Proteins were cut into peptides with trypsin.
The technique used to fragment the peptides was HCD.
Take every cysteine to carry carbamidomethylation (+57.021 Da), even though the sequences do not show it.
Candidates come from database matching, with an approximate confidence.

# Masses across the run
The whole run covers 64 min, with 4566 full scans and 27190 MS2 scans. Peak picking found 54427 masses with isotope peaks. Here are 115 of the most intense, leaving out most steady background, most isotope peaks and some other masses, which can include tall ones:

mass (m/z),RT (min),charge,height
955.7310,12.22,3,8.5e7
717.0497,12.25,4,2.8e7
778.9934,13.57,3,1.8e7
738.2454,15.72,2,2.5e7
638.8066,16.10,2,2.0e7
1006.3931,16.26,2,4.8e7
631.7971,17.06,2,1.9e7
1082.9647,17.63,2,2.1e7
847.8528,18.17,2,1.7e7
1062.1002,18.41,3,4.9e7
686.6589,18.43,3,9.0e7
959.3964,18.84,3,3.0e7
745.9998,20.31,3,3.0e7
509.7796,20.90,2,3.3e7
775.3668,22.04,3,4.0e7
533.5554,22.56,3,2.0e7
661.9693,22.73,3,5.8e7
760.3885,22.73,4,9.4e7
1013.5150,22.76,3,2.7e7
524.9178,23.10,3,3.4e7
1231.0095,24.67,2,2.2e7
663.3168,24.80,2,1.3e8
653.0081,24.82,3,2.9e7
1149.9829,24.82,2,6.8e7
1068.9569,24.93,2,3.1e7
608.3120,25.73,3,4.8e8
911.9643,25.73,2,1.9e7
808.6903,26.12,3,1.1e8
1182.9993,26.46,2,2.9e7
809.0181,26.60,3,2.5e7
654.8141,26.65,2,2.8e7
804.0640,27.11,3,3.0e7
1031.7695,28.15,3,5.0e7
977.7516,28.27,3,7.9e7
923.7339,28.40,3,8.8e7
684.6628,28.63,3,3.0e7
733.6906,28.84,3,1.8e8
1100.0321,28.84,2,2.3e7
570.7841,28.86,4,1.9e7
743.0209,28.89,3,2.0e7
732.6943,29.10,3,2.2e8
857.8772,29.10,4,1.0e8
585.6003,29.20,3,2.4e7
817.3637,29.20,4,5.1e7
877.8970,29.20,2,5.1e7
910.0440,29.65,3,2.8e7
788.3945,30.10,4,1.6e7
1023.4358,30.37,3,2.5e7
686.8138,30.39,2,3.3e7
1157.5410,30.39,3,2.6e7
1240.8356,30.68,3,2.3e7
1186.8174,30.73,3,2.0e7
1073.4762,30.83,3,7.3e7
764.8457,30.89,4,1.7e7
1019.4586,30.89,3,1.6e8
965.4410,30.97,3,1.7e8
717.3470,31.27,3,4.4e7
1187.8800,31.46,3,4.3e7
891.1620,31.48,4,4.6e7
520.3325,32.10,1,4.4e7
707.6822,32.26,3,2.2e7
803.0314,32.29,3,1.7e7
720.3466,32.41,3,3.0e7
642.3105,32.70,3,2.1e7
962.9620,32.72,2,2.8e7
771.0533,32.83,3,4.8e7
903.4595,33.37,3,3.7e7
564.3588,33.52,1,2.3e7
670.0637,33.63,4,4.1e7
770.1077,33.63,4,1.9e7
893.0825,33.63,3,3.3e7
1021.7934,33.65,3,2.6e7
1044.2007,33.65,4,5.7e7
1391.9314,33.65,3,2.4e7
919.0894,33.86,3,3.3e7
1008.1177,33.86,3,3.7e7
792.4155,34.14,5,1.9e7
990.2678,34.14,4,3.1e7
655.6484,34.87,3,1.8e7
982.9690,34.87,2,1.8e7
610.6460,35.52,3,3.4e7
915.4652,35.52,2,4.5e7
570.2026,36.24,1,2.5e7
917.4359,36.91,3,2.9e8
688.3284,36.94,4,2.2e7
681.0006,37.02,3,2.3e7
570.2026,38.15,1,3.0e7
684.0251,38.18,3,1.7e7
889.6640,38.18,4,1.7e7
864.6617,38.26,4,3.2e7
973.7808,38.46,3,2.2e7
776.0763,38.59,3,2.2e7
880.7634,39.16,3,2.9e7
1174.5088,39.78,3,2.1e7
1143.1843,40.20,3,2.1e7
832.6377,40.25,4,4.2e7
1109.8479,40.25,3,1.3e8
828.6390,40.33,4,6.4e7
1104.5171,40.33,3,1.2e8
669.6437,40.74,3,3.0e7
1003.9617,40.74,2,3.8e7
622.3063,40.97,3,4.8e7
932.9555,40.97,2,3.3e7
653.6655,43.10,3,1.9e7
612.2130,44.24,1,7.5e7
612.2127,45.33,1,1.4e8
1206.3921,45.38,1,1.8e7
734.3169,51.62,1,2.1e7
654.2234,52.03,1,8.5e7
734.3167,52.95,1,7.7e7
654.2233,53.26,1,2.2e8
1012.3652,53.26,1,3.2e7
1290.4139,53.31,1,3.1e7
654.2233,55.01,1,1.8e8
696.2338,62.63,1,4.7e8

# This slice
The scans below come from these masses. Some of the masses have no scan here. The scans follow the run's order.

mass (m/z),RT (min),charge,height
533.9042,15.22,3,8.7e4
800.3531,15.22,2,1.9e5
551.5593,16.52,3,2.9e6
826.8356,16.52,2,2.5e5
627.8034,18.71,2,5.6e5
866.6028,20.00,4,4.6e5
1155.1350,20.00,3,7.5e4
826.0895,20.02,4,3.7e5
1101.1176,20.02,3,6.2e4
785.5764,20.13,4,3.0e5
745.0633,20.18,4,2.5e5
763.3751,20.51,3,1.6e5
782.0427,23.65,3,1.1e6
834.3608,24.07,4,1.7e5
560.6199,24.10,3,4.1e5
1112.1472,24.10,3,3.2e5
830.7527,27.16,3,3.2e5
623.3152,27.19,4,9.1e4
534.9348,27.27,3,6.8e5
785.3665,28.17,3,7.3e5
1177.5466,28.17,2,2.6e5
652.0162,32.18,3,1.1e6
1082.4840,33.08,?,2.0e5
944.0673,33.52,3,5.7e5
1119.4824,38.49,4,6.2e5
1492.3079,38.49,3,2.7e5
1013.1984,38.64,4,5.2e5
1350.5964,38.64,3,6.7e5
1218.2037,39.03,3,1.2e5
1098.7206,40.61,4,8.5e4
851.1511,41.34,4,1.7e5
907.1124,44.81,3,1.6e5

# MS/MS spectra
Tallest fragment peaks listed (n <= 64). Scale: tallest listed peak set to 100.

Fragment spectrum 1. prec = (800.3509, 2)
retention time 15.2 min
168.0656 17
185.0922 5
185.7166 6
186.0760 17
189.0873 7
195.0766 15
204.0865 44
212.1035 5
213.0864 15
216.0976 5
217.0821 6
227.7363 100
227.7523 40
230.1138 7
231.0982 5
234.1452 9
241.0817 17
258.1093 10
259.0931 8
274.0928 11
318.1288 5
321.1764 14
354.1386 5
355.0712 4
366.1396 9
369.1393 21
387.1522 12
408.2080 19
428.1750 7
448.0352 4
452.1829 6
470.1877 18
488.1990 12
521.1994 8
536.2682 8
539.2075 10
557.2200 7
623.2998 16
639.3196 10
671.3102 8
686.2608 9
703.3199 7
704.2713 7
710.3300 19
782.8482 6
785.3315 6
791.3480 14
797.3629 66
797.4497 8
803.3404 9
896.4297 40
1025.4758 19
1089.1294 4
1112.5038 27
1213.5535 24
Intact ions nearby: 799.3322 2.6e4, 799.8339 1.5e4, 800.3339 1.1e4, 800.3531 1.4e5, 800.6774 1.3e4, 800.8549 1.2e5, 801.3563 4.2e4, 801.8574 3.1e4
Assignments: y2 +SK 234.1452 | y3 +S 321.1764 | y4 +S 408.2080 | y5 +Q 536.2682 | y6 +S 623.2998 | y7 +S 710.3300 | y8 +S 797.3629 | y9 +V 896.4297 | y10 +E 1025.4758 | y11 +S 1112.5038 | y12 +T 1213.5535 | y13++ +Q 671.3102 | b2 +EE 259.0931 | b3 +Q 387.1522 | b4 +T 488.1990 | b6 +SE 704.2713 | b7 +V 803.3404 | b2-H2O 241.0817 | b3-H2O 369.1393 | b4-H2O 470.1877 | b5-H2O 557.2200 | b6-H2O 686.2608 | b7-H2O 785.3315 | a2 231.0982 | p-H2O++ 791.3480 | TS internal 189.0873 | QT-H2O internal 212.1035 | SQ internal 216.0976 | SE internal 217.0821 | QT internal 230.1138 | EQ internal 258.1093 | TSE internal 318.1288
Call: EEQTSEVSSSQSSSK (prob. 99%)

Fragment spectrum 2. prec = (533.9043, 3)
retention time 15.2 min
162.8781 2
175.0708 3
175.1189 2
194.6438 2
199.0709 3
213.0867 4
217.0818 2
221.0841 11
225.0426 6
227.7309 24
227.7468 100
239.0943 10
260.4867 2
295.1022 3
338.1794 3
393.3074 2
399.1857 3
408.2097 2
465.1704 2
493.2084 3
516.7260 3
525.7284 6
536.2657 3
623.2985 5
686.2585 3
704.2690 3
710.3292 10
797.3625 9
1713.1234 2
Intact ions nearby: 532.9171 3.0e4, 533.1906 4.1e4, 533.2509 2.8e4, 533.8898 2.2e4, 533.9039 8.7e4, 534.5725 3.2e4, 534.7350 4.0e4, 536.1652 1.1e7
Same neutral mass as scan 1, in a different charge state and at about the same time. Shared peaks include that scan's b6, y4, y5, y6, y7 and y8.
Assignments: y4 408.2097 | y5 +Q 536.2657 | y6 +S 623.2985 | y7 +S 710.3292 | y8 +S 797.3625 | y8++ 399.1857 | b6 704.2690 | b6-H2O 686.2585
Call: EEQTSEVSSSQSSSK (prob. 90%)

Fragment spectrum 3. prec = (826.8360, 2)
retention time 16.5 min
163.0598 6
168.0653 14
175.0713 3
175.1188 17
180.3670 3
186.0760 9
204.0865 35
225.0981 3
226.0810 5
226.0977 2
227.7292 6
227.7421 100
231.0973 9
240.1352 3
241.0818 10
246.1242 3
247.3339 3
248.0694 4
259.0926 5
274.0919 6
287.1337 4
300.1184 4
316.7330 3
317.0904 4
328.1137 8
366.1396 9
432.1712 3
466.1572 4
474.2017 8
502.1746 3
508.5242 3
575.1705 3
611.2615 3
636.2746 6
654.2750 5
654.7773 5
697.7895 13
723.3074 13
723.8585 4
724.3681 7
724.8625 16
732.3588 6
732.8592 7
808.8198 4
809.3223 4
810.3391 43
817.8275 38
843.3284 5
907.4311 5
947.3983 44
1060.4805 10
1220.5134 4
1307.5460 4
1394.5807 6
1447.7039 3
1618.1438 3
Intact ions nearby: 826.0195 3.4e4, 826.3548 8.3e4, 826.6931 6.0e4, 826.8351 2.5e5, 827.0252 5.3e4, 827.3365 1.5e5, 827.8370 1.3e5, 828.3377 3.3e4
Assignments: y1 +R 175.1188 | y5 636.2746 | y6 +S 723.3074 | y7 +S 810.3391 | y8 +H 947.3983 | y8++ 474.2017 | y9 +I 1060.4805 | y10 +C 1220.5134 | y11 +S 1307.5460 | y11++ 654.2750 | y12 +S 1394.5807 | y12++ 697.7895 | b2 +EE 259.0926 | b7 843.3284 | y2-NH3 287.1337 | b2-H2O 241.0818 | b3-H2O 328.1137 | b5-H2O 575.1705 | a2 231.0973 | p-H2O++ 817.8275 | SS internal 175.0713 | HS internal 225.0981 | SC internal 248.0694 | y11++ M+1 654.7773
Call: EESSCIHSSCTAER (prob. 99%)

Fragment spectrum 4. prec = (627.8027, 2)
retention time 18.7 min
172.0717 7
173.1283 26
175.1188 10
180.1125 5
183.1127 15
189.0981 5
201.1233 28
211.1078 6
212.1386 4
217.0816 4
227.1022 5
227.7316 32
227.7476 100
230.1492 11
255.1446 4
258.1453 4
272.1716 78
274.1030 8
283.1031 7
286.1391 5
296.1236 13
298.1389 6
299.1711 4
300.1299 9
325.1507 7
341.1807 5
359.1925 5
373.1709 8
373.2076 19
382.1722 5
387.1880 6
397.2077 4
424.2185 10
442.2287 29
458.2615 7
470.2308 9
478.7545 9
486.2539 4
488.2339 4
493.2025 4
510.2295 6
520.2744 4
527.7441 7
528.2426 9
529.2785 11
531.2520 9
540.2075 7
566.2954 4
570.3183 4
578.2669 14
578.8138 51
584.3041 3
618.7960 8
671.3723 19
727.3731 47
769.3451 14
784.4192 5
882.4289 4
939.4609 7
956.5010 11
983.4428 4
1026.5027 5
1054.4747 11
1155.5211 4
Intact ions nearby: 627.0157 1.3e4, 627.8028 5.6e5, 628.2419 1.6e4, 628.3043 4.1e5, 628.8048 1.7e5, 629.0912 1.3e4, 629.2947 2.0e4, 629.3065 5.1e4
Assignments: y3 +PEK 373.2076 | y4 +S[Phospho] 540.2075 | y6 +TK 769.3451 | y7 +I 882.4289 | y8 +G 939.4609 | y8++ 470.2308 | y9 +D 1054.4747 | y9++ 527.7441 | y10 +T 1155.5211 | y10++ 578.2669 | b2 +VT 201.1233 | b4 +DG 373.1709 | b5 +I 486.2539 | y2-H2O 258.1453 | y4-H3PO4 442.2287 | y5-H3PO4 570.3183 | y6-H3PO4 671.3723 | y9-H3PO4 956.5010 | y9-H3PO4++ 478.7545 | y10-H3PO4++ 529.2785 | b2-H2O 183.1127 | b3-H2O 298.1389 | b8-H3PO4 784.4192 | a2 173.1283 | a5 458.2615 | p-H3PO4++ 578.8138 | p-H2O++ 618.7960 | TK-H2O internal 212.1386 | TD internal 217.0816 | PE internal 227.1022 | TK internal 230.1492 | TDG internal 274.1030 | DGI internal 286.1391 | TDGI internal 387.1880 | ITKS[Phospho] internal 510.2295 | y9++ M+1 528.2426
Call: VTDGITKS[Phospho]PEK (prob. 99%)

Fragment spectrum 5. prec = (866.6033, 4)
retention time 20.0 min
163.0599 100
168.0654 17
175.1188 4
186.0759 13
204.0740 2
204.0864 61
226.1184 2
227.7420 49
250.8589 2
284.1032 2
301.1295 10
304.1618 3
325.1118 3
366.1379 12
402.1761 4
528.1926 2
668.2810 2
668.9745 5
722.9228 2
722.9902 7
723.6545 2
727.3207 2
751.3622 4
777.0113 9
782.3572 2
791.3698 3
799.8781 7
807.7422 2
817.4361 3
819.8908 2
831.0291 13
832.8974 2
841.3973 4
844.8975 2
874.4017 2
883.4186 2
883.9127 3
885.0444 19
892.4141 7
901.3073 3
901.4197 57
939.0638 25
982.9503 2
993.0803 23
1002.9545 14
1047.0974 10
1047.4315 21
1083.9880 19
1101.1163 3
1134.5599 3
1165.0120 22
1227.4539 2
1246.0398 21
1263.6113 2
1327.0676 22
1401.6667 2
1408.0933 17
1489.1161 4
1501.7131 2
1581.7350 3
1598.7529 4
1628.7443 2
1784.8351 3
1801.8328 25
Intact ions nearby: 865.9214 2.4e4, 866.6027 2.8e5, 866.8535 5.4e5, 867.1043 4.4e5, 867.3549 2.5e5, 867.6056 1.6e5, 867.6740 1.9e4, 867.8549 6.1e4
Assignments: y1 +R 175.1188 | y2 +E 304.1618 | y7 817.4361 | b2 +YH 301.1295 | b3 +T 402.1761 | b5 +HE 668.2810 | ox HexNAc-2H2O 168.0654 | ox HexNAc-H2O 186.0759 | ox HexNAc 204.0864 | ox HexHexNAc 366.1379 | ox Hex2HexNAc 528.1926 | Y2+++ 668.9745 | Y3+++ 722.9902 | Y4+++ 777.0113 | Y0++ 799.8781 | Y5+++ 831.0291 | Y1++ 901.4197 | Y2++ 1002.9545 | Y3++ 1083.9880 | Y4++ 1165.0120 | Y5++ 1246.0398 | Y0 1598.7529 | Y1 1801.8328
Call: YHTHEN[Glycan:HexNAc2Hex9]GTLEIER (prob. 90%)

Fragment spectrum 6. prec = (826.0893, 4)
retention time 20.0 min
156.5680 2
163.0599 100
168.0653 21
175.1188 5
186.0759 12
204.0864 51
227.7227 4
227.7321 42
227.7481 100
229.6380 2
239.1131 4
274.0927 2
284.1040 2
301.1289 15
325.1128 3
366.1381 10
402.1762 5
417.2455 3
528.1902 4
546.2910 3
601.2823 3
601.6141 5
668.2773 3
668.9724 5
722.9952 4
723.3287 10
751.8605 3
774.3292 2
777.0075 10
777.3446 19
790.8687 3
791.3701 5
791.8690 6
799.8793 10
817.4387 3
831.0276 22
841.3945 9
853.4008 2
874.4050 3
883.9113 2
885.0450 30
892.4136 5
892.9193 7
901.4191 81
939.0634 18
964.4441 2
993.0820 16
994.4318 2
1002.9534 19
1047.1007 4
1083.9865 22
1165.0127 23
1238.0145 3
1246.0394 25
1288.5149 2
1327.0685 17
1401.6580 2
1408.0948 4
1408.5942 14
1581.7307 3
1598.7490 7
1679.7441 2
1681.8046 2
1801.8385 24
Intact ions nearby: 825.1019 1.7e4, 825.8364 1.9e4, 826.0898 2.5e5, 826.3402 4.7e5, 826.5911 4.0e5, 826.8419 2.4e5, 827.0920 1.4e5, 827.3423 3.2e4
Assignments: y1 +R 175.1188 | y3 +IE 417.2455 | y4 +E 546.2910 | y7 +GTL 817.4387 | b2 +YH 301.1289 | b3 +T 402.1762 | b5 +HE 668.2773 | ox HexNAc-2H2O 168.0653 | ox HexNAc-H2O 186.0759 | ox HexNAc 204.0864 | ox HexHexNAc 366.1381 | ox Hex2HexNAc 528.1902 | Y1+++ 601.2823 | Y2+++ 668.9724 | Y3+++ 722.9952 | Y4+++ 777.0075 | Y0++ 799.8793 | Y5+++ 831.0276 | Y1++ 901.4191 | Y2++ 1002.9534 | Y3++ 1083.9865 | Y4++ 1165.0127 | Y5++ 1246.0394 | Y0 1598.7490 | Y1 1801.8385 | HT internal 239.1131 | Y1+++ M+1 601.6141 | Y4+++ M+1 777.3446
Call: YHTHEN[Glycan:HexNAc2Hex8]GTLEIER (prob. 90%)

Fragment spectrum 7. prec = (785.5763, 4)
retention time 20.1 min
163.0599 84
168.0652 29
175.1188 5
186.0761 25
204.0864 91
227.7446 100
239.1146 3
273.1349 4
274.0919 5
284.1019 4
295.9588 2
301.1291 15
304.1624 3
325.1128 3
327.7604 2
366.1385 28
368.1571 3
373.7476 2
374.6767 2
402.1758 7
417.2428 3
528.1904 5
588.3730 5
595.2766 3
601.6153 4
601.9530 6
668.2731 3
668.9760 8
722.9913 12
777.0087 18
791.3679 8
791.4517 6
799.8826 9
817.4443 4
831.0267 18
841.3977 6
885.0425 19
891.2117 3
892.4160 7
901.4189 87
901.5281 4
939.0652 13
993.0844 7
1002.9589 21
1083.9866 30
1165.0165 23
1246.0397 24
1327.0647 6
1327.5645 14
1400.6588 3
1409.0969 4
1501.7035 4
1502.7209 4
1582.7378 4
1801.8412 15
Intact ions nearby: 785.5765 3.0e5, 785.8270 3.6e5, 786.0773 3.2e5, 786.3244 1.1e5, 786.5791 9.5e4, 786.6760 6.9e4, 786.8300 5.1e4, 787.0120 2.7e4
Assignments: y1 +R 175.1188 | y2 +E 304.1624 | y3 +I 417.2428 | y7 817.4443 | b2 +YH 301.1291 | b3 +T 402.1758 | b5 +HE 668.2731 | a2 273.1349 | ox HexNAc-2H2O 168.0652 | ox HexNAc-H2O 186.0761 | ox HexNAc 204.0864 | ox HexHexNAc 366.1385 | ox Hex2HexNAc 528.1904 | Y2+++ 668.9760 | Y3+++ 722.9913 | Y4+++ 777.0087 | Y0++ 799.8826 | Y5+++ 831.0267 | Y1++ 901.4189 | Y2++ 1002.9589 | Y3++ 1083.9866 | Y4++ 1165.0165 | Y5++ 1246.0397 | Y1 1801.8412 | HT internal 239.1146 | THE internal 368.1571
Call: YHTHEN[Glycan:HexNAc2Hex7]GTLEIER (prob. 90%)

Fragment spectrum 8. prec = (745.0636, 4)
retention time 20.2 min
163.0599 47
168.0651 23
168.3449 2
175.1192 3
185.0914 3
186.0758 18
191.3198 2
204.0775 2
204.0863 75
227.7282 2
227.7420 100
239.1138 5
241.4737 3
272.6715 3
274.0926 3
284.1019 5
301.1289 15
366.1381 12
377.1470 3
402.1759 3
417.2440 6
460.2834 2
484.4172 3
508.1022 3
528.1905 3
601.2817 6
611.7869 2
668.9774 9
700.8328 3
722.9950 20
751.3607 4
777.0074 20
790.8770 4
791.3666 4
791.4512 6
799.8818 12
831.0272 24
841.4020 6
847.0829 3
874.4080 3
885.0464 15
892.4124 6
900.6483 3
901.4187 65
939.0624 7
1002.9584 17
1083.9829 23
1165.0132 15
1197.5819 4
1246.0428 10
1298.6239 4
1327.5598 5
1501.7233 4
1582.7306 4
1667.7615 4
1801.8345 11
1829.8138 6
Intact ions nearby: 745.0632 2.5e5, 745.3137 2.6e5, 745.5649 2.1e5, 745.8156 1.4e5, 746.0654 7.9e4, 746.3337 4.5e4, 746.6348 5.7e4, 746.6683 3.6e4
Assignments: y1 +R 175.1192 | y3 +IE 417.2440 | y10 1197.5819 | y11 +T 1298.6239 | b2 +YH 301.1289 | b3 +T 402.1759 | ox HexNAc-2H2O 168.0651 | ox HexNAc-H2O 186.0758 | ox HexNAc 204.0863 | ox HexHexNAc 366.1381 | ox Hex2HexNAc 528.1905 | Y1+++ 601.2817 | Y2+++ 668.9774 | Y3+++ 722.9950 | Y4+++ 777.0074 | Y0++ 799.8818 | Y5+++ 831.0272 | Y1++ 901.4187 | Y2++ 1002.9584 | Y3++ 1083.9829 | Y4++ 1165.0132 | Y5++ 1246.0428 | Y1 1801.8345 | HT internal 239.1138
Call: YHTHEN[Glycan:HexNAc2Hex6]GTLEIER (prob. 90%)

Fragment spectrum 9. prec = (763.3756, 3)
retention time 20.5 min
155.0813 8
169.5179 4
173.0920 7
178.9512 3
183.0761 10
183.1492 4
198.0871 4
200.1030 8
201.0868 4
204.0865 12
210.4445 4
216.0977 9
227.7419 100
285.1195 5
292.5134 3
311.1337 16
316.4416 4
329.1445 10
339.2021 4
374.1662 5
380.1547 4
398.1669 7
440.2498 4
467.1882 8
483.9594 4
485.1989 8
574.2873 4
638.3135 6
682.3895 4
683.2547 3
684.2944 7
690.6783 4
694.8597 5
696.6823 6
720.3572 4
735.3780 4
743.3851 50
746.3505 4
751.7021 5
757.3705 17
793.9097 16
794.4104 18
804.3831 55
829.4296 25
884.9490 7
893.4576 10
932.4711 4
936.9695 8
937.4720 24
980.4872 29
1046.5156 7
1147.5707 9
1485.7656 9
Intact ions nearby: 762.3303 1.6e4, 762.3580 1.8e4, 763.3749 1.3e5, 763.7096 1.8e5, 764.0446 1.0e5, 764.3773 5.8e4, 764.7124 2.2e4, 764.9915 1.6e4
Assignments: y8 804.3831 | y9 +K 932.4711 | y10 +N 1046.5156 | y11 +T 1147.5707 | y11++ 574.2873 | y12++ +Q 638.3135 | y13++ +L 694.8597 | y14 +P 1485.7656 | y14++ 743.3851 | y15++ +T 793.9097 | y16++ +A 829.4296 | y17++ +Q 893.4576 | y18++ +S 936.9695 | y19++ +S 980.4872 | y20+++ +Q 696.6823 | y21+++ +A 720.3572 | b2 +EA 201.0868 | b3 +Q 329.1445 | y17-NH3++ 884.9490 | b2-H2O 183.0761 | b3-H2O 311.1337 | b4-H2O 398.1669 | b5-H2O 485.1989 | b7-H2O 684.2944 | a2 173.0920 | p-H2O+++ 757.3705 | PG internal 155.0813 | QS-H2O internal 198.0871 | AQ internal 200.1030 | QS internal 216.0977 | PLQ internal 339.2021 | AQSS internal 374.1662 | TPLQ internal 440.2498 | PLQTNK internal 682.3895 | y15++ M+1 794.4104
Call: EAQSSQATPLQTNKPGSSEATR (prob. 99%)

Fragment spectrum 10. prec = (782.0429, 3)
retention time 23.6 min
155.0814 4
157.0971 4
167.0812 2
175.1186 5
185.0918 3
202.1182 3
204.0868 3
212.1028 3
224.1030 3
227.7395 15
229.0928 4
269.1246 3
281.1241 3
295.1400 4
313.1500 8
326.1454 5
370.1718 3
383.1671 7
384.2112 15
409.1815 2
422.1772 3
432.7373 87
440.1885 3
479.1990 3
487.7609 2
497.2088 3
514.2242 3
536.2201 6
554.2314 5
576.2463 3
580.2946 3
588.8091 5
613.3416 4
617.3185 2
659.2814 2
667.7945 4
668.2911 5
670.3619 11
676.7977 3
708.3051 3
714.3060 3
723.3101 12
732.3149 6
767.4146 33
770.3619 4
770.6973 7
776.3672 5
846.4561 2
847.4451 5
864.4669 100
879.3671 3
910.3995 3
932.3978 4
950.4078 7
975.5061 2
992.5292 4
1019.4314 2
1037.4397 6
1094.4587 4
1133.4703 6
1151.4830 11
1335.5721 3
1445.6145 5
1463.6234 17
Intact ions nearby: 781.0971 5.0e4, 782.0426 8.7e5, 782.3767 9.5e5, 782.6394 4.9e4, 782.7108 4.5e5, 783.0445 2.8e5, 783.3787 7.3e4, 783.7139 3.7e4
Assignments: y1 +R 175.1186 | y3 +CS 422.1772 | y6++ +DDL 383.1671 | p-NH3+++ 776.3672
Call: GSGLWSRWKVYGTTDDLCSR (prob. 50%); else MGSGIERMGPLGLDHMASSIER (prob. 10%); else another sequence or form (prob. 40%)
More than one peptide fits the precursor and some of the fragments.

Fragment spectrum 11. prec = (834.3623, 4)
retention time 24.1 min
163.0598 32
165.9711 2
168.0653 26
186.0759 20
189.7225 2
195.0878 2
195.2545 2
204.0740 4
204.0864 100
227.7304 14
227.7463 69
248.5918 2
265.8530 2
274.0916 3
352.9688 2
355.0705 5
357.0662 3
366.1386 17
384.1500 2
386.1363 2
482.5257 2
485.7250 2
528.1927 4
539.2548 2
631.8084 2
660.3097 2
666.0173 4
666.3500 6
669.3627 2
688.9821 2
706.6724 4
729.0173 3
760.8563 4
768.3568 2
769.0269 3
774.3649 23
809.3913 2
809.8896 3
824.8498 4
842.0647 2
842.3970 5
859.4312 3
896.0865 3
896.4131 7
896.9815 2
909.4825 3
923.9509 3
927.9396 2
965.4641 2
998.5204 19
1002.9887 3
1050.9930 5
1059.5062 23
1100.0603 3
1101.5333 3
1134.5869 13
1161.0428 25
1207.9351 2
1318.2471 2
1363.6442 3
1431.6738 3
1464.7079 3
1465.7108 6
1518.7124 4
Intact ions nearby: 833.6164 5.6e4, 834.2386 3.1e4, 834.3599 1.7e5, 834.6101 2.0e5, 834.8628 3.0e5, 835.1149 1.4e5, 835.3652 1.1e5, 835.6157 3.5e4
Assignments: y9 909.4825 | y11 +PQ 1134.5869 | y13 +CH 1431.6738 | y14 +S 1518.7124 | y15++ +V 809.3913 | y18-NH3++ 965.4641 | b4-H2O 384.1500 | ox HexNAc-2H2O 168.0653 | ox HexNAc-H2O 186.0759 | ox HexNAc 204.0864 | ox HexHexNAc 366.1386 | ox Hex2HexNAc 528.1927 | Y0+++ 706.6724 | Y1+++ 774.3649 | Y0++ 1059.5062 | Y1++ 1161.0428 | y15++ M+1 809.8896
Call: N[Glycan:HexNAc2Hex5]GTEVVSCHPQGSTAGVVYR (prob. 90%)

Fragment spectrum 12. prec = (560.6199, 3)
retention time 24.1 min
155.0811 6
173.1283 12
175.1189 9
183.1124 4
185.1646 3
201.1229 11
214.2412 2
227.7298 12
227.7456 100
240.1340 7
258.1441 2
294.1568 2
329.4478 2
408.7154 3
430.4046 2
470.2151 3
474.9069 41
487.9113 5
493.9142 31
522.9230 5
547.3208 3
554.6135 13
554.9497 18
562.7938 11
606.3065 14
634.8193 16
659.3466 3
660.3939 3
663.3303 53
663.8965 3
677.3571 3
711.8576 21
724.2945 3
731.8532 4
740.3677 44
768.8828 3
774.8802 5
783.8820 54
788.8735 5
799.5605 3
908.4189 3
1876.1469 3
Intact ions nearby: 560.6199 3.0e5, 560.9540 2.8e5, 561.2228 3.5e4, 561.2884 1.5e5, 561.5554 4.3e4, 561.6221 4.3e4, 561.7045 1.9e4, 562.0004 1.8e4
Assignments: y1 +R 175.1189 | y6 677.3571 | y10++ 562.7938 | y11++ +S 606.3065 | y12++ +G 634.8193 | y13++ +G 663.3303 | y14++ +P 711.8576 | y14+++ 474.9069 | y15++ +G 740.3677 | y15+++ 493.9142 | y16++ +S 783.8820 | y16+++ 522.9230 | b2 +LS 201.1229 | b3 +G 258.1441 | y6-H2O 659.3466 | y7-NH3++ 408.7154 | y15-NH3++ 731.8532 | y16-H2O++ 774.8802 | b2-H2O 183.1124 | b3-H2O 240.1340 | a2 173.1283 | p-H2O+++ 554.6135 | GP internal 155.0811 | p-H2O+++ M+1 554.9497
Call: LSGPGGSGSFRSQSLSR (prob. 99%)

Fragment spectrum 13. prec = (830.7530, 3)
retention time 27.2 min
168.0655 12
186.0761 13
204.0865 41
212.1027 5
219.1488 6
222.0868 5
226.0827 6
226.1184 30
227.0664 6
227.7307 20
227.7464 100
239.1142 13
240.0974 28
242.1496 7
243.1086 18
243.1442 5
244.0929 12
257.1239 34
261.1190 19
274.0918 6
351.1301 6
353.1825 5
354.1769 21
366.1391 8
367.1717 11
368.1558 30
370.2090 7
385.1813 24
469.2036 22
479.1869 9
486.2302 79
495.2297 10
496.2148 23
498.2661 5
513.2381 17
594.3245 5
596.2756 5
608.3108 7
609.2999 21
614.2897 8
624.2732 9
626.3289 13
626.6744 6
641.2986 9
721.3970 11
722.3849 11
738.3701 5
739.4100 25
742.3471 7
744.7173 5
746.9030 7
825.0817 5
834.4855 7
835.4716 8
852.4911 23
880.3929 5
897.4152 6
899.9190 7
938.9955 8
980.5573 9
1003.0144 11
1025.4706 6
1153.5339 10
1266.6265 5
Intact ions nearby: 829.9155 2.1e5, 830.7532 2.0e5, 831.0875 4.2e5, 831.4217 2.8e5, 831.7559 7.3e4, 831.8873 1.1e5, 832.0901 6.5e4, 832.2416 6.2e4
Assignments: y2 +QN 261.1190 | y4 +PQ 486.2302 | y5 +Q 614.2897 | y6 +Q 742.3471 | b2 +QQ 257.1239 | b3 +Q 385.1813 | b4 +Q 513.2381 | b5 +L 626.3289 | b6 +L 739.4100 | b7 +I 852.4911 | b8 +Q 980.5573 | y2-H2O 243.1086 | y2-NH3 244.0929 | y4-NH3 469.2036 | b2-H2O 239.1142 | b2-NH3 240.0974 | b3-H2O 367.1717 | b3-NH3 368.1558 | b4-H2O 495.2297 | b4-NH3 496.2148 | b5-H2O 608.3108 | b5-NH3 609.2999 | b6-H2O 721.3970 | b6-NH3 722.3849 | b7-H2O 834.4855 | b7-NH3 835.4716 | p-NH3+++ 825.0817 | QP internal 226.1184 | QL internal 242.1496 | QQP internal 354.1769 | QQL internal 370.2090 | QQQL internal 498.2661
Call: QQQQLLIQQQQQQQQQPQQN (prob. 99%)

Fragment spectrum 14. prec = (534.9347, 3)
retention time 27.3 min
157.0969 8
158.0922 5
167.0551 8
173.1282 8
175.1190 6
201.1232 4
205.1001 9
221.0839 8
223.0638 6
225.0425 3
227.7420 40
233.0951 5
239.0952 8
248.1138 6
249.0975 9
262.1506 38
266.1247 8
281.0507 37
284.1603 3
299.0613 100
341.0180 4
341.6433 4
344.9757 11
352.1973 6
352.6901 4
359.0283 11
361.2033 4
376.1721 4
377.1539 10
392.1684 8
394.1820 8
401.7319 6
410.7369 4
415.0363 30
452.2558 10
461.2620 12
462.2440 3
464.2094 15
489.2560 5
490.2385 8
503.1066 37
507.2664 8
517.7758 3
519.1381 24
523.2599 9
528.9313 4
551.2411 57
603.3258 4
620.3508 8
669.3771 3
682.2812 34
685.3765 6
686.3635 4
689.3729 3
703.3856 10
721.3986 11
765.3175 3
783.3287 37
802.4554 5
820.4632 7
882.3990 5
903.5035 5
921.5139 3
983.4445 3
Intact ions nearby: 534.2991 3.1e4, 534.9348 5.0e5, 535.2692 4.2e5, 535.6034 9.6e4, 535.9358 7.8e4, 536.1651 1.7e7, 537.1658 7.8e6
Assignments: y1 +R 175.1190 | y2 +S 262.1506 | y4 +SD 464.2094 | y5 +S 551.2411 | y6 +M 682.2812 | y6++ 341.6433 | y7 +T 783.3287 | y7++ 392.1684 | y8 +V 882.3990 | y9 +T 983.4445 | b2 +QH 266.1247 | b3 +Q 394.1820 | b4 +L 507.2664 | b5 +I 620.3508 | b6 +T 721.3986 | b6++ 361.2033 | b7 +V 820.4632 | b7++ 410.7369 | b8 +T 921.5139 | b8++ 461.2620 | y1-NH3 158.0922 | y7-H2O 765.3175 | b2-H2O 248.1138 | b2-NH3 249.0975 | b3-H2O 376.1721 | b3-NH3 377.1539 | b4-H2O 489.2560 | b4-NH3 490.2385 | b5-NH3 603.3258 | b6-H2O 703.3856 | b6-H2O++ 352.1973 | b6-NH3++ 352.6901 | b7-H2O 802.4554 | b7-H2O++ 401.7319 | b8-H2O 903.5035 | b8-H2O++ 452.2558 | b9-H2O++ 517.7758 | p-H2O+++ 528.9313 | TV-CO internal 173.1282 | TV internal 201.1232 | TM-CO internal 205.1001 | TM internal 233.0951
Call: QHQLITVTMSSDSR (prob. 99%)

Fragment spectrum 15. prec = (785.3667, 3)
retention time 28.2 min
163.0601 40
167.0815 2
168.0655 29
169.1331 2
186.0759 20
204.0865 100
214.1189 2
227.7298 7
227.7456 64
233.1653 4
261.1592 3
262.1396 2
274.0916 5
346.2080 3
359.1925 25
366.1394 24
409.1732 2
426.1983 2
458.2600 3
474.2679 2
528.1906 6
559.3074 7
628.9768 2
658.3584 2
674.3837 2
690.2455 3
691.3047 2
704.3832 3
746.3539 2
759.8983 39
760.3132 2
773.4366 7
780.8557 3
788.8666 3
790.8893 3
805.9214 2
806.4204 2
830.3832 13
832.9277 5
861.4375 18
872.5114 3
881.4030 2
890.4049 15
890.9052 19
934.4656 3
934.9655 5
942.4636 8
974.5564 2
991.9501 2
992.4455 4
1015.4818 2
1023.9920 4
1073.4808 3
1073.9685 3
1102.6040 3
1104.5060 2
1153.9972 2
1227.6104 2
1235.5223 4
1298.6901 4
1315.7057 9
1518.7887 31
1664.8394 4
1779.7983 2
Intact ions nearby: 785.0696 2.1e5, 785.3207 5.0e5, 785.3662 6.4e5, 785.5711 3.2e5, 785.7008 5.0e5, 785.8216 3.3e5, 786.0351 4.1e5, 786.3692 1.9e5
Assignments: y2 +DK 262.1396 | y3 +P 359.1925 | y4 +V 458.2600 | y5 +T 559.3074 | y7 +TI 773.4366 | y8 +V 872.5114 | y10 +ET 1102.6040 | b2 +VN 214.1189 | b4-H2O 426.1983 | ox HexNAc-2H2O 168.0655 | ox HexNAc-H2O 186.0759 | ox HexNAc 204.0865 | ox HexHexNAc 366.1394 | ox Hex2HexNAc 528.1906 | Y0++ 658.3584 | Y1++ 759.8983 | Y1+Fuc++ 832.9277 | Y2++ 861.4375 | Y2+Fuc++ 934.4656 | Y3++ 942.4636 | Y5++ 1104.5060 | Y0 1315.7057 | Y1 1518.7887 | Y1+Fuc 1664.8394 | Y2+Fuc++ M+1 934.9655
Call: VN[Glycan:HexNAc2Hex3Fuc1]ETVTITVPDK (prob. 90%)

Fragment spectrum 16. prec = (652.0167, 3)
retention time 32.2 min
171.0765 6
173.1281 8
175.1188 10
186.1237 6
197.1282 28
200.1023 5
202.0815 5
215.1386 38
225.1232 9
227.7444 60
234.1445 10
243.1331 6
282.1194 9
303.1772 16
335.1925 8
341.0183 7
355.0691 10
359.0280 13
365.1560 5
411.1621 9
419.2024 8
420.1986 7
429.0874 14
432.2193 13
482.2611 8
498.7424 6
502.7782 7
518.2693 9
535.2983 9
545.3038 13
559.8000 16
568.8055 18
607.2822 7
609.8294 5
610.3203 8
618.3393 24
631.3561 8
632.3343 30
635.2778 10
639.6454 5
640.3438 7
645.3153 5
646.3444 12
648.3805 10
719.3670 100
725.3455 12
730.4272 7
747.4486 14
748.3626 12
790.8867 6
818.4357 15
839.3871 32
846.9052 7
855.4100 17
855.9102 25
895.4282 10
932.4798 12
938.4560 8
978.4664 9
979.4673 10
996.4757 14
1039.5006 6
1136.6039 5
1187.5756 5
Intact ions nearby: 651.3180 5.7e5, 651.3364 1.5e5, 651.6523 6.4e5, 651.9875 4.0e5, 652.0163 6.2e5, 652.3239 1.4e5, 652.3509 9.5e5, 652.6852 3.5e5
Assignments: y1 +R 175.1188 | y3 +GA 303.1772 | y4 +E 432.2193 | y5 +L 545.3038 | y6 +S 632.3343 | y7 +S 719.3670 | y8 +V 818.4357 | y9 +N 932.4798 | b5 535.2983 | b6 +L 648.3805 | b7 +V 747.4486 | b11 1136.6039 | b11++ 568.8055 | b12++ +V 618.3393 | y13-NH3++ 645.3153 | b4-NH3 419.2024 | b5-NH3 518.2693 | b6-NH3 631.3561 | b7-NH3 730.4272 | b10-H2O++ 502.7782 | b11-H2O++ 559.8000 | b12-NH3++ 609.8294 | p-NH3+++ 646.3444 | SN internal 202.0815
Call: QGIHVLVSTSNVSSLEGAR (prob. 99%)
Apparently also in the isolation window: EIESGHIFTVNDQFTSK (3+, m/z 651.32): y2 234.1445 | b2 243.1331 | y3 335.1925 | y4 482.2611 | y5 610.3203 | y6 725.3455 | y7 839.3871 | y8 938.4560 | y9 1039.5006

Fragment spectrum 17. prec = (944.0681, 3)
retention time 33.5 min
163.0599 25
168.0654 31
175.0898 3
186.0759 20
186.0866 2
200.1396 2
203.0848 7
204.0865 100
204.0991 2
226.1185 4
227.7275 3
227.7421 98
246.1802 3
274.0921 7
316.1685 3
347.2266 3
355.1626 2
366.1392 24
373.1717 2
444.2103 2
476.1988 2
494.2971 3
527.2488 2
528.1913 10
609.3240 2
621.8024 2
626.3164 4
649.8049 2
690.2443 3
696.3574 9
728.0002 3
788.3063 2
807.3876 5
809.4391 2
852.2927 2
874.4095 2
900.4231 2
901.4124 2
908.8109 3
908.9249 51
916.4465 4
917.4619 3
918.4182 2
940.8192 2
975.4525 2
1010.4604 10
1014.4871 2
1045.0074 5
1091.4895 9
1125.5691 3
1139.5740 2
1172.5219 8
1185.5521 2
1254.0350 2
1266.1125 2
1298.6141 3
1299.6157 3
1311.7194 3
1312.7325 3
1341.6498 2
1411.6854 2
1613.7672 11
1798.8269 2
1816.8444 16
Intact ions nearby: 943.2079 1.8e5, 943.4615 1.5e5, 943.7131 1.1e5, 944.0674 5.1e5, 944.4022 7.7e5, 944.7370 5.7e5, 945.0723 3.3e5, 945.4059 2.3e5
Assignments: y2 +VK 246.1802 | y3 +T 347.2266 | y4 +F 494.2971 | y5 +D 609.3240 | y6 +S 696.3574 | y7 +I 809.4391 | y11 1298.6141 | y11++ 649.8049 | y12 +L 1411.6854 | b2 +MA 203.0848 | b3 +L 316.1685 | b4 +C 476.1988 | b8 918.4182 | b7-NH3 788.3063 | a2 175.0898 | ox HexNAc-2H2O 168.0654 | ox HexNAc-H2O 186.0759 | ox HexNAc 204.0865 | ox HexHexNAc 366.1392 | ox Hex2HexNAc 528.1913 | Y3+++ 728.0002 | Y0++ 807.3876 | Y1++ 908.9249 | Y2++ 1010.4604 | Y3++ 1091.4895 | Y4++ 1172.5219 | Y0 1613.7672 | Y1 1816.8444 | y11 M+1 1299.6157
Call: MALCTNNISDFTVK carrying about 1216 Da of N-glycan of unsettled composition (prob. 90%)

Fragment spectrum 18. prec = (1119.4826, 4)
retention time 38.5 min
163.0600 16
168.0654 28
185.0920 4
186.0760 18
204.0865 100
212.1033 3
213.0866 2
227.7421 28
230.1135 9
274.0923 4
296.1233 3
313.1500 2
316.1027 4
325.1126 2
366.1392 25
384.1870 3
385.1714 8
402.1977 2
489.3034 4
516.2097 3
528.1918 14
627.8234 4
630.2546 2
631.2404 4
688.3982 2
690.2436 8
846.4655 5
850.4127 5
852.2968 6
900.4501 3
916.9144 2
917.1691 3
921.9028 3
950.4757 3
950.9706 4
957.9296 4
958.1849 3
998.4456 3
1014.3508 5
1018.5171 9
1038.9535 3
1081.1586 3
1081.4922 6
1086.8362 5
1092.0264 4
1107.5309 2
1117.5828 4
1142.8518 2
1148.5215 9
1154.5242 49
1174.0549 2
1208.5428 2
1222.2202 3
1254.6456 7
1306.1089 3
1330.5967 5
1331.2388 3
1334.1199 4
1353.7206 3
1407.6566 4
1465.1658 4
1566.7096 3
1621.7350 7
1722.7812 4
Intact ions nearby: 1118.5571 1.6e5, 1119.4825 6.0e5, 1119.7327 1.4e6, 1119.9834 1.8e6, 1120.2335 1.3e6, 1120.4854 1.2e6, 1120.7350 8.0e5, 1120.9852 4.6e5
Assignments: y4 489.3034 | y6 +AQ 688.3982 | y8 +SA 846.4655 | y10 +GD 1018.5171 | y11 +V 1117.5828 | y12 +H 1254.6456 | y12++ 627.8234 | y13 +V 1353.7206 | y15++ +CW 850.4127 | y17++ +TV 950.4757 | y20++ +ANE 1107.5309 | y23++ +FSY 1306.1089 | b2 +QT 230.1135 | b4 +TA 402.1977 | b2-H2O 212.1033 | b2-NH3 213.0866 | b3-H2O 313.1500 | b4-H2O 384.1870 | b4-NH3 385.1714 | b5-NH3 516.2097 | b6-H2O 630.2546 | b6-NH3 631.2404 | ox HexNAc-2H2O 168.0654 | ox HexNAc-H2O 186.0760 | ox HexNAc 204.0865 | ox HexHexNAc 366.1392 | ox Hex2HexNAc 528.1918 | Y2++++ 916.9144 | Y0+++ 1086.8362 | Y1+++ 1154.5242 | Y2+++ 1222.2202 | Y2++++ M+1 917.1691 | y17++ M+1 950.9706
Call: QTTAMDFSYAN[Glycan:HexNAc2Hex5]ETVCWVHVGDSAAQTQLK (prob. 90%)

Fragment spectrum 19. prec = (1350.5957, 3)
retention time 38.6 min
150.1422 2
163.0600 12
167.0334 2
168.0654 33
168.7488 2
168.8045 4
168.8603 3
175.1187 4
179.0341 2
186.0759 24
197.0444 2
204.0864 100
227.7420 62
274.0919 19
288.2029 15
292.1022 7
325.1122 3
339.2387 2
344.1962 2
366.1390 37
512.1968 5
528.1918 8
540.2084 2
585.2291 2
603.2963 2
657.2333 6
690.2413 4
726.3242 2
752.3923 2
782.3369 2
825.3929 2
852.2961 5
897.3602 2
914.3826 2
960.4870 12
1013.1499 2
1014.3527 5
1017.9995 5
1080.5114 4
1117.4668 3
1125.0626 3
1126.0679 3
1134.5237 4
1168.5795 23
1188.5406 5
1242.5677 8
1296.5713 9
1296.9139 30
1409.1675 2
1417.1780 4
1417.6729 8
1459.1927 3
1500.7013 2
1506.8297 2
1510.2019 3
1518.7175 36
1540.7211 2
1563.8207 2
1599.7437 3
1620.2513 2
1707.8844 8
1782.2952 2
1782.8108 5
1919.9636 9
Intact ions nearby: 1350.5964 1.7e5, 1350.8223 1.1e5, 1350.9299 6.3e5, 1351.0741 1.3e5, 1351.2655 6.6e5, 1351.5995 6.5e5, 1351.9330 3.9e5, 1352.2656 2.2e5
Assignments: y1 +R 175.1187 | y2 +I 288.2029 | y5 +YCD 726.3242 | y6 +V 825.3929 | y9 +PFV 1168.5795 | y13 1563.8207 | y15 +GS 1707.8844 | y17 +PD 1919.9636 | y17++ 960.4870 | y18++ +D 1017.9995 | y20++ +TI 1125.0626 | b5 585.2291 | b8 +TID 914.3826 | b7-NH3 782.3369 | b8-NH3 897.3602 | ox HexNAc-2H2O 168.0654 | ox HexNAc-H2O 186.0759 | ox HexNAc 204.0864 | ox HexHexNAc 366.1390 | ox Hex2HexNAc 528.1918 | Y2+++ 1080.5114 | Y3+++ 1134.5237 | Y4+++ 1188.5406 | Y5+++ 1242.5677 | Y0++ 1417.1780 | Y1++ 1518.7175 | Y2++ 1620.2513 | Y4++ 1782.2952 | PLK internal 339.2387 | PFV internal 344.1962 | Y0++ M+1 1417.6729 | Y4++ M+1 1782.8108
Call: YSGNYTIDPDGSGPLKPFVVYCDIR carrying about 1216 Da of N-glycan of unsettled composition (prob. 90%)

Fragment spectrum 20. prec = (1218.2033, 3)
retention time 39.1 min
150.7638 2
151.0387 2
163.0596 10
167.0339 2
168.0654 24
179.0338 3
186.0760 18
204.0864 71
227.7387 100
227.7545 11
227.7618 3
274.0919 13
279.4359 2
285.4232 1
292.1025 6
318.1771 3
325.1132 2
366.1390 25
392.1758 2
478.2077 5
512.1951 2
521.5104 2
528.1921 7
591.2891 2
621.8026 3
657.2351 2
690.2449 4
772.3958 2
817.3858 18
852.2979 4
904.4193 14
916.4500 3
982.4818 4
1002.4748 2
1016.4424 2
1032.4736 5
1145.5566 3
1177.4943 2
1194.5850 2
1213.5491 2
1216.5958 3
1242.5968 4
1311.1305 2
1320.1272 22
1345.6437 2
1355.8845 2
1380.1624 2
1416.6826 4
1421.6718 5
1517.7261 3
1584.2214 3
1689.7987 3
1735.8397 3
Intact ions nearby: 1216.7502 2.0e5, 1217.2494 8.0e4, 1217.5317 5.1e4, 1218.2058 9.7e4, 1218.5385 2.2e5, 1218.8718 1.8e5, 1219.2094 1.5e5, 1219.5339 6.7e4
Assignments: y3 +GNK 318.1771 | y4 +C 478.2077 | y5 +L 591.2891 | y7 +PE 817.3858 | y8 +S 904.4193 | y9 +Q 1032.4736 | y10 +L 1145.5566 | y11 +A 1216.5958 | y12 +E 1345.6437 | y13 +A 1416.6826 | y14 +T 1517.7261 | y16 +TA 1689.7987 | b10-H2O 1002.4748 | ox HexNAc-2H2O 168.0654 | ox HexNAc-H2O 186.0760 | ox HexNAc 204.0864 | ox HexHexNAc 366.1390 | ox Hex2HexNAc 528.1921 | Y1++ 1320.1272 | Y2++ 1421.6718
Call: SLGEVNFTATAEALQSPELCGNK with an N-glycan of about 1216 Da, composition not settled (prob. 90%)

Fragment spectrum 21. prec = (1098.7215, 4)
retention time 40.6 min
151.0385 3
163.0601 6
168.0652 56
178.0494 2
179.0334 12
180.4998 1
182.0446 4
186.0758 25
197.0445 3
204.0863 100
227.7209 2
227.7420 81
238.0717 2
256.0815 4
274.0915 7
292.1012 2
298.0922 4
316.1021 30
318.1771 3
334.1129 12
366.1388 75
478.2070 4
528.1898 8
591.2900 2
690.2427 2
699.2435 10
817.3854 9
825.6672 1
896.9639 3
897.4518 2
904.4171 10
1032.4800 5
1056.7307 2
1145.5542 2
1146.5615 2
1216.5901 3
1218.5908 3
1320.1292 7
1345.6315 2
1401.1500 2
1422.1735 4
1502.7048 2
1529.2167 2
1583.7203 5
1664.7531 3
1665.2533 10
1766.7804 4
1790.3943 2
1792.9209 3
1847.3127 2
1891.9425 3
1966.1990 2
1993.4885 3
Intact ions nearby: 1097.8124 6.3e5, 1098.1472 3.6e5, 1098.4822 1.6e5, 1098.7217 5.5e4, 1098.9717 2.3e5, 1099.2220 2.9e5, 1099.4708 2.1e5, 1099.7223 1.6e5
Assignments: y3 +GNK 318.1771 | y4 +C 478.2070 | y5 +L 591.2900 | y7 +PE 817.3854 | y8 +S 904.4171 | y9 +Q 1032.4800 | y10 +L 1145.5542 | y11 +A 1216.5901 | y12 +E 1345.6315 | ox HexNAc-2H2O 168.0652 | ox HexNAc-H2O 186.0758 | ox HexNAc 204.0863 | ox NeuAc-H2O 274.0915 | ox NeuAc 292.1012 | ox HexHexNAc 366.1388 | ox Hex2HexNAc 528.1898 | Y0++ 1218.5908 | Y1++ 1320.1292 | Y3++ 1502.7048 | Y4++ 1583.7203 | Y5++ 1664.7531 | y10 M+1 1146.5615 | Y5++ M+1 1665.2533
Call: SLGEVN[Glycan:HexNAc5Hex4NeuAc1]FTATAEALQSPELCGNK isolated at M+1 (prob. 90%)

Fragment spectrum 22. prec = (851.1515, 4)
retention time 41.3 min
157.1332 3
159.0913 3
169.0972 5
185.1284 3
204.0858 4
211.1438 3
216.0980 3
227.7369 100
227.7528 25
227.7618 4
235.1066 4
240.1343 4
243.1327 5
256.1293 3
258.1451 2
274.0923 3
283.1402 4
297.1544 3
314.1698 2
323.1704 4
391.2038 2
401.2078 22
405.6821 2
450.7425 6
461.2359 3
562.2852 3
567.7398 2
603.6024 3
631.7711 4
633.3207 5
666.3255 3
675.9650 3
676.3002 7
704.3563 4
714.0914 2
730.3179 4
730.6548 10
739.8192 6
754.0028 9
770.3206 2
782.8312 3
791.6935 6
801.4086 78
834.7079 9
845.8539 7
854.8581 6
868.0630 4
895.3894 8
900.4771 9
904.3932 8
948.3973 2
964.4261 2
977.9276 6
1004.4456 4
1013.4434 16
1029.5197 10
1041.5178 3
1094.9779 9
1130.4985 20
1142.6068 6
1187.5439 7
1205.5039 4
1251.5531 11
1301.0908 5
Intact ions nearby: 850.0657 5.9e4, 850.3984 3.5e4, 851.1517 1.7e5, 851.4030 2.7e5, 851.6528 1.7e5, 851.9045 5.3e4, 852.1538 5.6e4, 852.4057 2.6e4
Assignments: y5 461.2359 | y6 +T 562.2852 | y7 +A 633.3207 | y8 +A 704.3563 | y9 +P 801.4086 | y9++ 401.2078 | y10 +V 900.4771 | y10++ 450.7425 | y11 +E 1029.5197 | y12 +L 1142.6068 | b9 948.3973 | b10++ +W 567.7398 | b11 +A 1205.5039 | b12++ +G 631.7711 | b15++ +TNS 782.8312 | b17++ +GS 854.8581 | b18++ +V 904.3932 | b19++ +F 977.9276 | b20++ +A 1013.4434 | b20+++ 675.9650 | b21++ +Y 1094.9779 | b21+++ 730.3179 | b22++ +A 1130.4985 | b22+++ 754.0028 | b23+++ +L 791.6935 | b24++ +E 1251.5531 | b24+++ 834.7079 | b25++ +V 1301.0908 | y2-H2O 258.1451 | b4-H2O++ 204.0858 | b17-H2O++ 845.8539 | b18-H2O++ 895.3894 | b20-H2O++ 1004.4456 | AL-CO internal 157.1332 | PA internal 169.0972 | AL internal 185.1284 | TN internal 216.0980 | AY internal 235.1066 | PAA internal 240.1343 | LE internal 243.1327 | GPT internal 256.1293 | ALE internal 314.1698 | imm(W) 159.0913 | b21+++ M+1 730.6548
Call: DATHHGPTMWAGTNSGSVFAYALEVPAATAGGEK (prob. 99%)

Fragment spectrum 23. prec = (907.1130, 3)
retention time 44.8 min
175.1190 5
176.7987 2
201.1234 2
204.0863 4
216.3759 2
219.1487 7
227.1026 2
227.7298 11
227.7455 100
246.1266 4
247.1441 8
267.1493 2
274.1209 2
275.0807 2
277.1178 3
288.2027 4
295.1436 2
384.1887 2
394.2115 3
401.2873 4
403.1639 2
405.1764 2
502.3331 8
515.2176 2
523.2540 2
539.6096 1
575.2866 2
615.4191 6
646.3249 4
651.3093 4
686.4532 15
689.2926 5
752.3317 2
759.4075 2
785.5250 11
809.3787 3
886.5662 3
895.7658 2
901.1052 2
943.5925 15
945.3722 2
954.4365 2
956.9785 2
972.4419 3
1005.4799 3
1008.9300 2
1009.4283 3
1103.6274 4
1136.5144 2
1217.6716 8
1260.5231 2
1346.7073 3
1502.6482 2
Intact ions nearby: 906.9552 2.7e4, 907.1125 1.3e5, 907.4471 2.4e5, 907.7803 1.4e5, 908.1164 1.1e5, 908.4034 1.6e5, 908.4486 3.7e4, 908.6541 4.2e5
Assignments: y1 +R 175.1190 | y2 +I 288.2027 | y3 +I 401.2873 | y4 +T 502.3331 | y5 +L 615.4191 | y6 +A 686.4532 | y7 +V 785.5250 | y8 +T 886.5662 | y9 +G 943.5925 | y10 +C 1103.6274 | y11 +N 1217.6716 | y12 +E 1346.7073 | b2 +VF 247.1441 | b3 +F 394.2115 | b4 +E 523.2540 | b5 +Q 651.3093 | b7 +GT 809.3787 | b8 +Y 972.4419 | b10 +QC 1260.5231 | b12 +LE 1502.6482 | b8-H2O 954.4365 | a2 219.1487 | p-H2O+++ 901.1052 | TV internal 201.1234 | CL-CO internal 246.1266 | FF-CO internal 267.1493 | CL internal 274.1209 | NC internal 275.0807 | FE internal 277.1178 | FF internal 295.1436 | CLE internal 403.1639 | FEQ internal 405.1764
Call: VFFEQGTYQCLENCGTVALTIIR (prob. 99%)

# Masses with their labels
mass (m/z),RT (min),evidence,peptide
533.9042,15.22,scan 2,EEQTSEVSSSQSSSK
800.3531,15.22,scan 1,EEQTSEVSSSQSSSK
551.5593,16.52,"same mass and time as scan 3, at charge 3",EESSCIHSSCTAER
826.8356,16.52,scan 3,EESSCIHSSCTAER
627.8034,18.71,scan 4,VTDGITKS[Phospho]PEK
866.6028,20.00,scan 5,YHTHEN[Glycan:HexNAc2Hex9]GTLEIER
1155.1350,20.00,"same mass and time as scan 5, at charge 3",YHTHEN[Glycan:HexNAc2Hex9]GTLEIER
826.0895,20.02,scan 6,YHTHEN[Glycan:HexNAc2Hex8]GTLEIER
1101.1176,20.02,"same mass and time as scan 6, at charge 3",YHTHEN[Glycan:HexNAc2Hex8]GTLEIER
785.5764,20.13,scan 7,YHTHEN[Glycan:HexNAc2Hex7]GTLEIER
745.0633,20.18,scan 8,YHTHEN[Glycan:HexNAc2Hex6]GTLEIER
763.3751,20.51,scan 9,EAQSSQATPLQTNKPGSSEATR
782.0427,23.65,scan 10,GSGLWSRWKVYGTTDDLCSR (uncertain)
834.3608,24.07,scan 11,N[Glycan:HexNAc2Hex5]GTEVVSCHPQGSTAGVVYR
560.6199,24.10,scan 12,LSGPGGSGSFRSQSLSR
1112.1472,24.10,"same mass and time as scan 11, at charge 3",N[Glycan:HexNAc2Hex5]GTEVVSCHPQGSTAGVVYR
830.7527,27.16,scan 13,QQQQLLIQQQQQQQQQPQQN
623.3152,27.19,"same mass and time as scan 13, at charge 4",QQQQLLIQQQQQQQQQPQQN
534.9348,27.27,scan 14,QHQLITVTMSSDSR
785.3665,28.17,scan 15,VN[Glycan:HexNAc2Hex3Fuc1]ETVTITVPDK
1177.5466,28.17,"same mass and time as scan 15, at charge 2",VN[Glycan:HexNAc2Hex3Fuc1]ETVTITVPDK
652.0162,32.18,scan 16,QGIHVLVSTSNVSSLEGAR
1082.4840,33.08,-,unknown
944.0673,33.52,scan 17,MALCTNNISDFTVK plus an N-glycan near 1216 Da; its composition is open
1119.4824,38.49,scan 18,QTTAMDFSYAN[Glycan:HexNAc2Hex5]ETVCWVHVGDSAAQTQLK
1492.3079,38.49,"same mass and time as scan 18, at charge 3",QTTAMDFSYAN[Glycan:HexNAc2Hex5]ETVCWVHVGDSAAQTQLK
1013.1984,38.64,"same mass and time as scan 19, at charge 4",YSGNYTIDPDGSGPLKPFVVYCDIR carrying about 1216 Da of N-glycan of unsettled composition
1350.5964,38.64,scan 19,"YSGNYTIDPDGSGPLKPFVVYCDIR with an N-glycan of about 1216 Da, composition not settled"
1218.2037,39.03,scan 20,SLGEVNFTATAEALQSPELCGNK plus an N-glycan near 1216 Da; its composition is open
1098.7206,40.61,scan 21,SLGEVN[Glycan:HexNAc5Hex4NeuAc1]FTATAEALQSPELCGNK isolated at M+1
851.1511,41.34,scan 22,DATHHGPTMWAGTNSGSVFAYALEVPAATAGGEK
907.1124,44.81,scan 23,VFFEQGTYQCLENCGTVALTIIR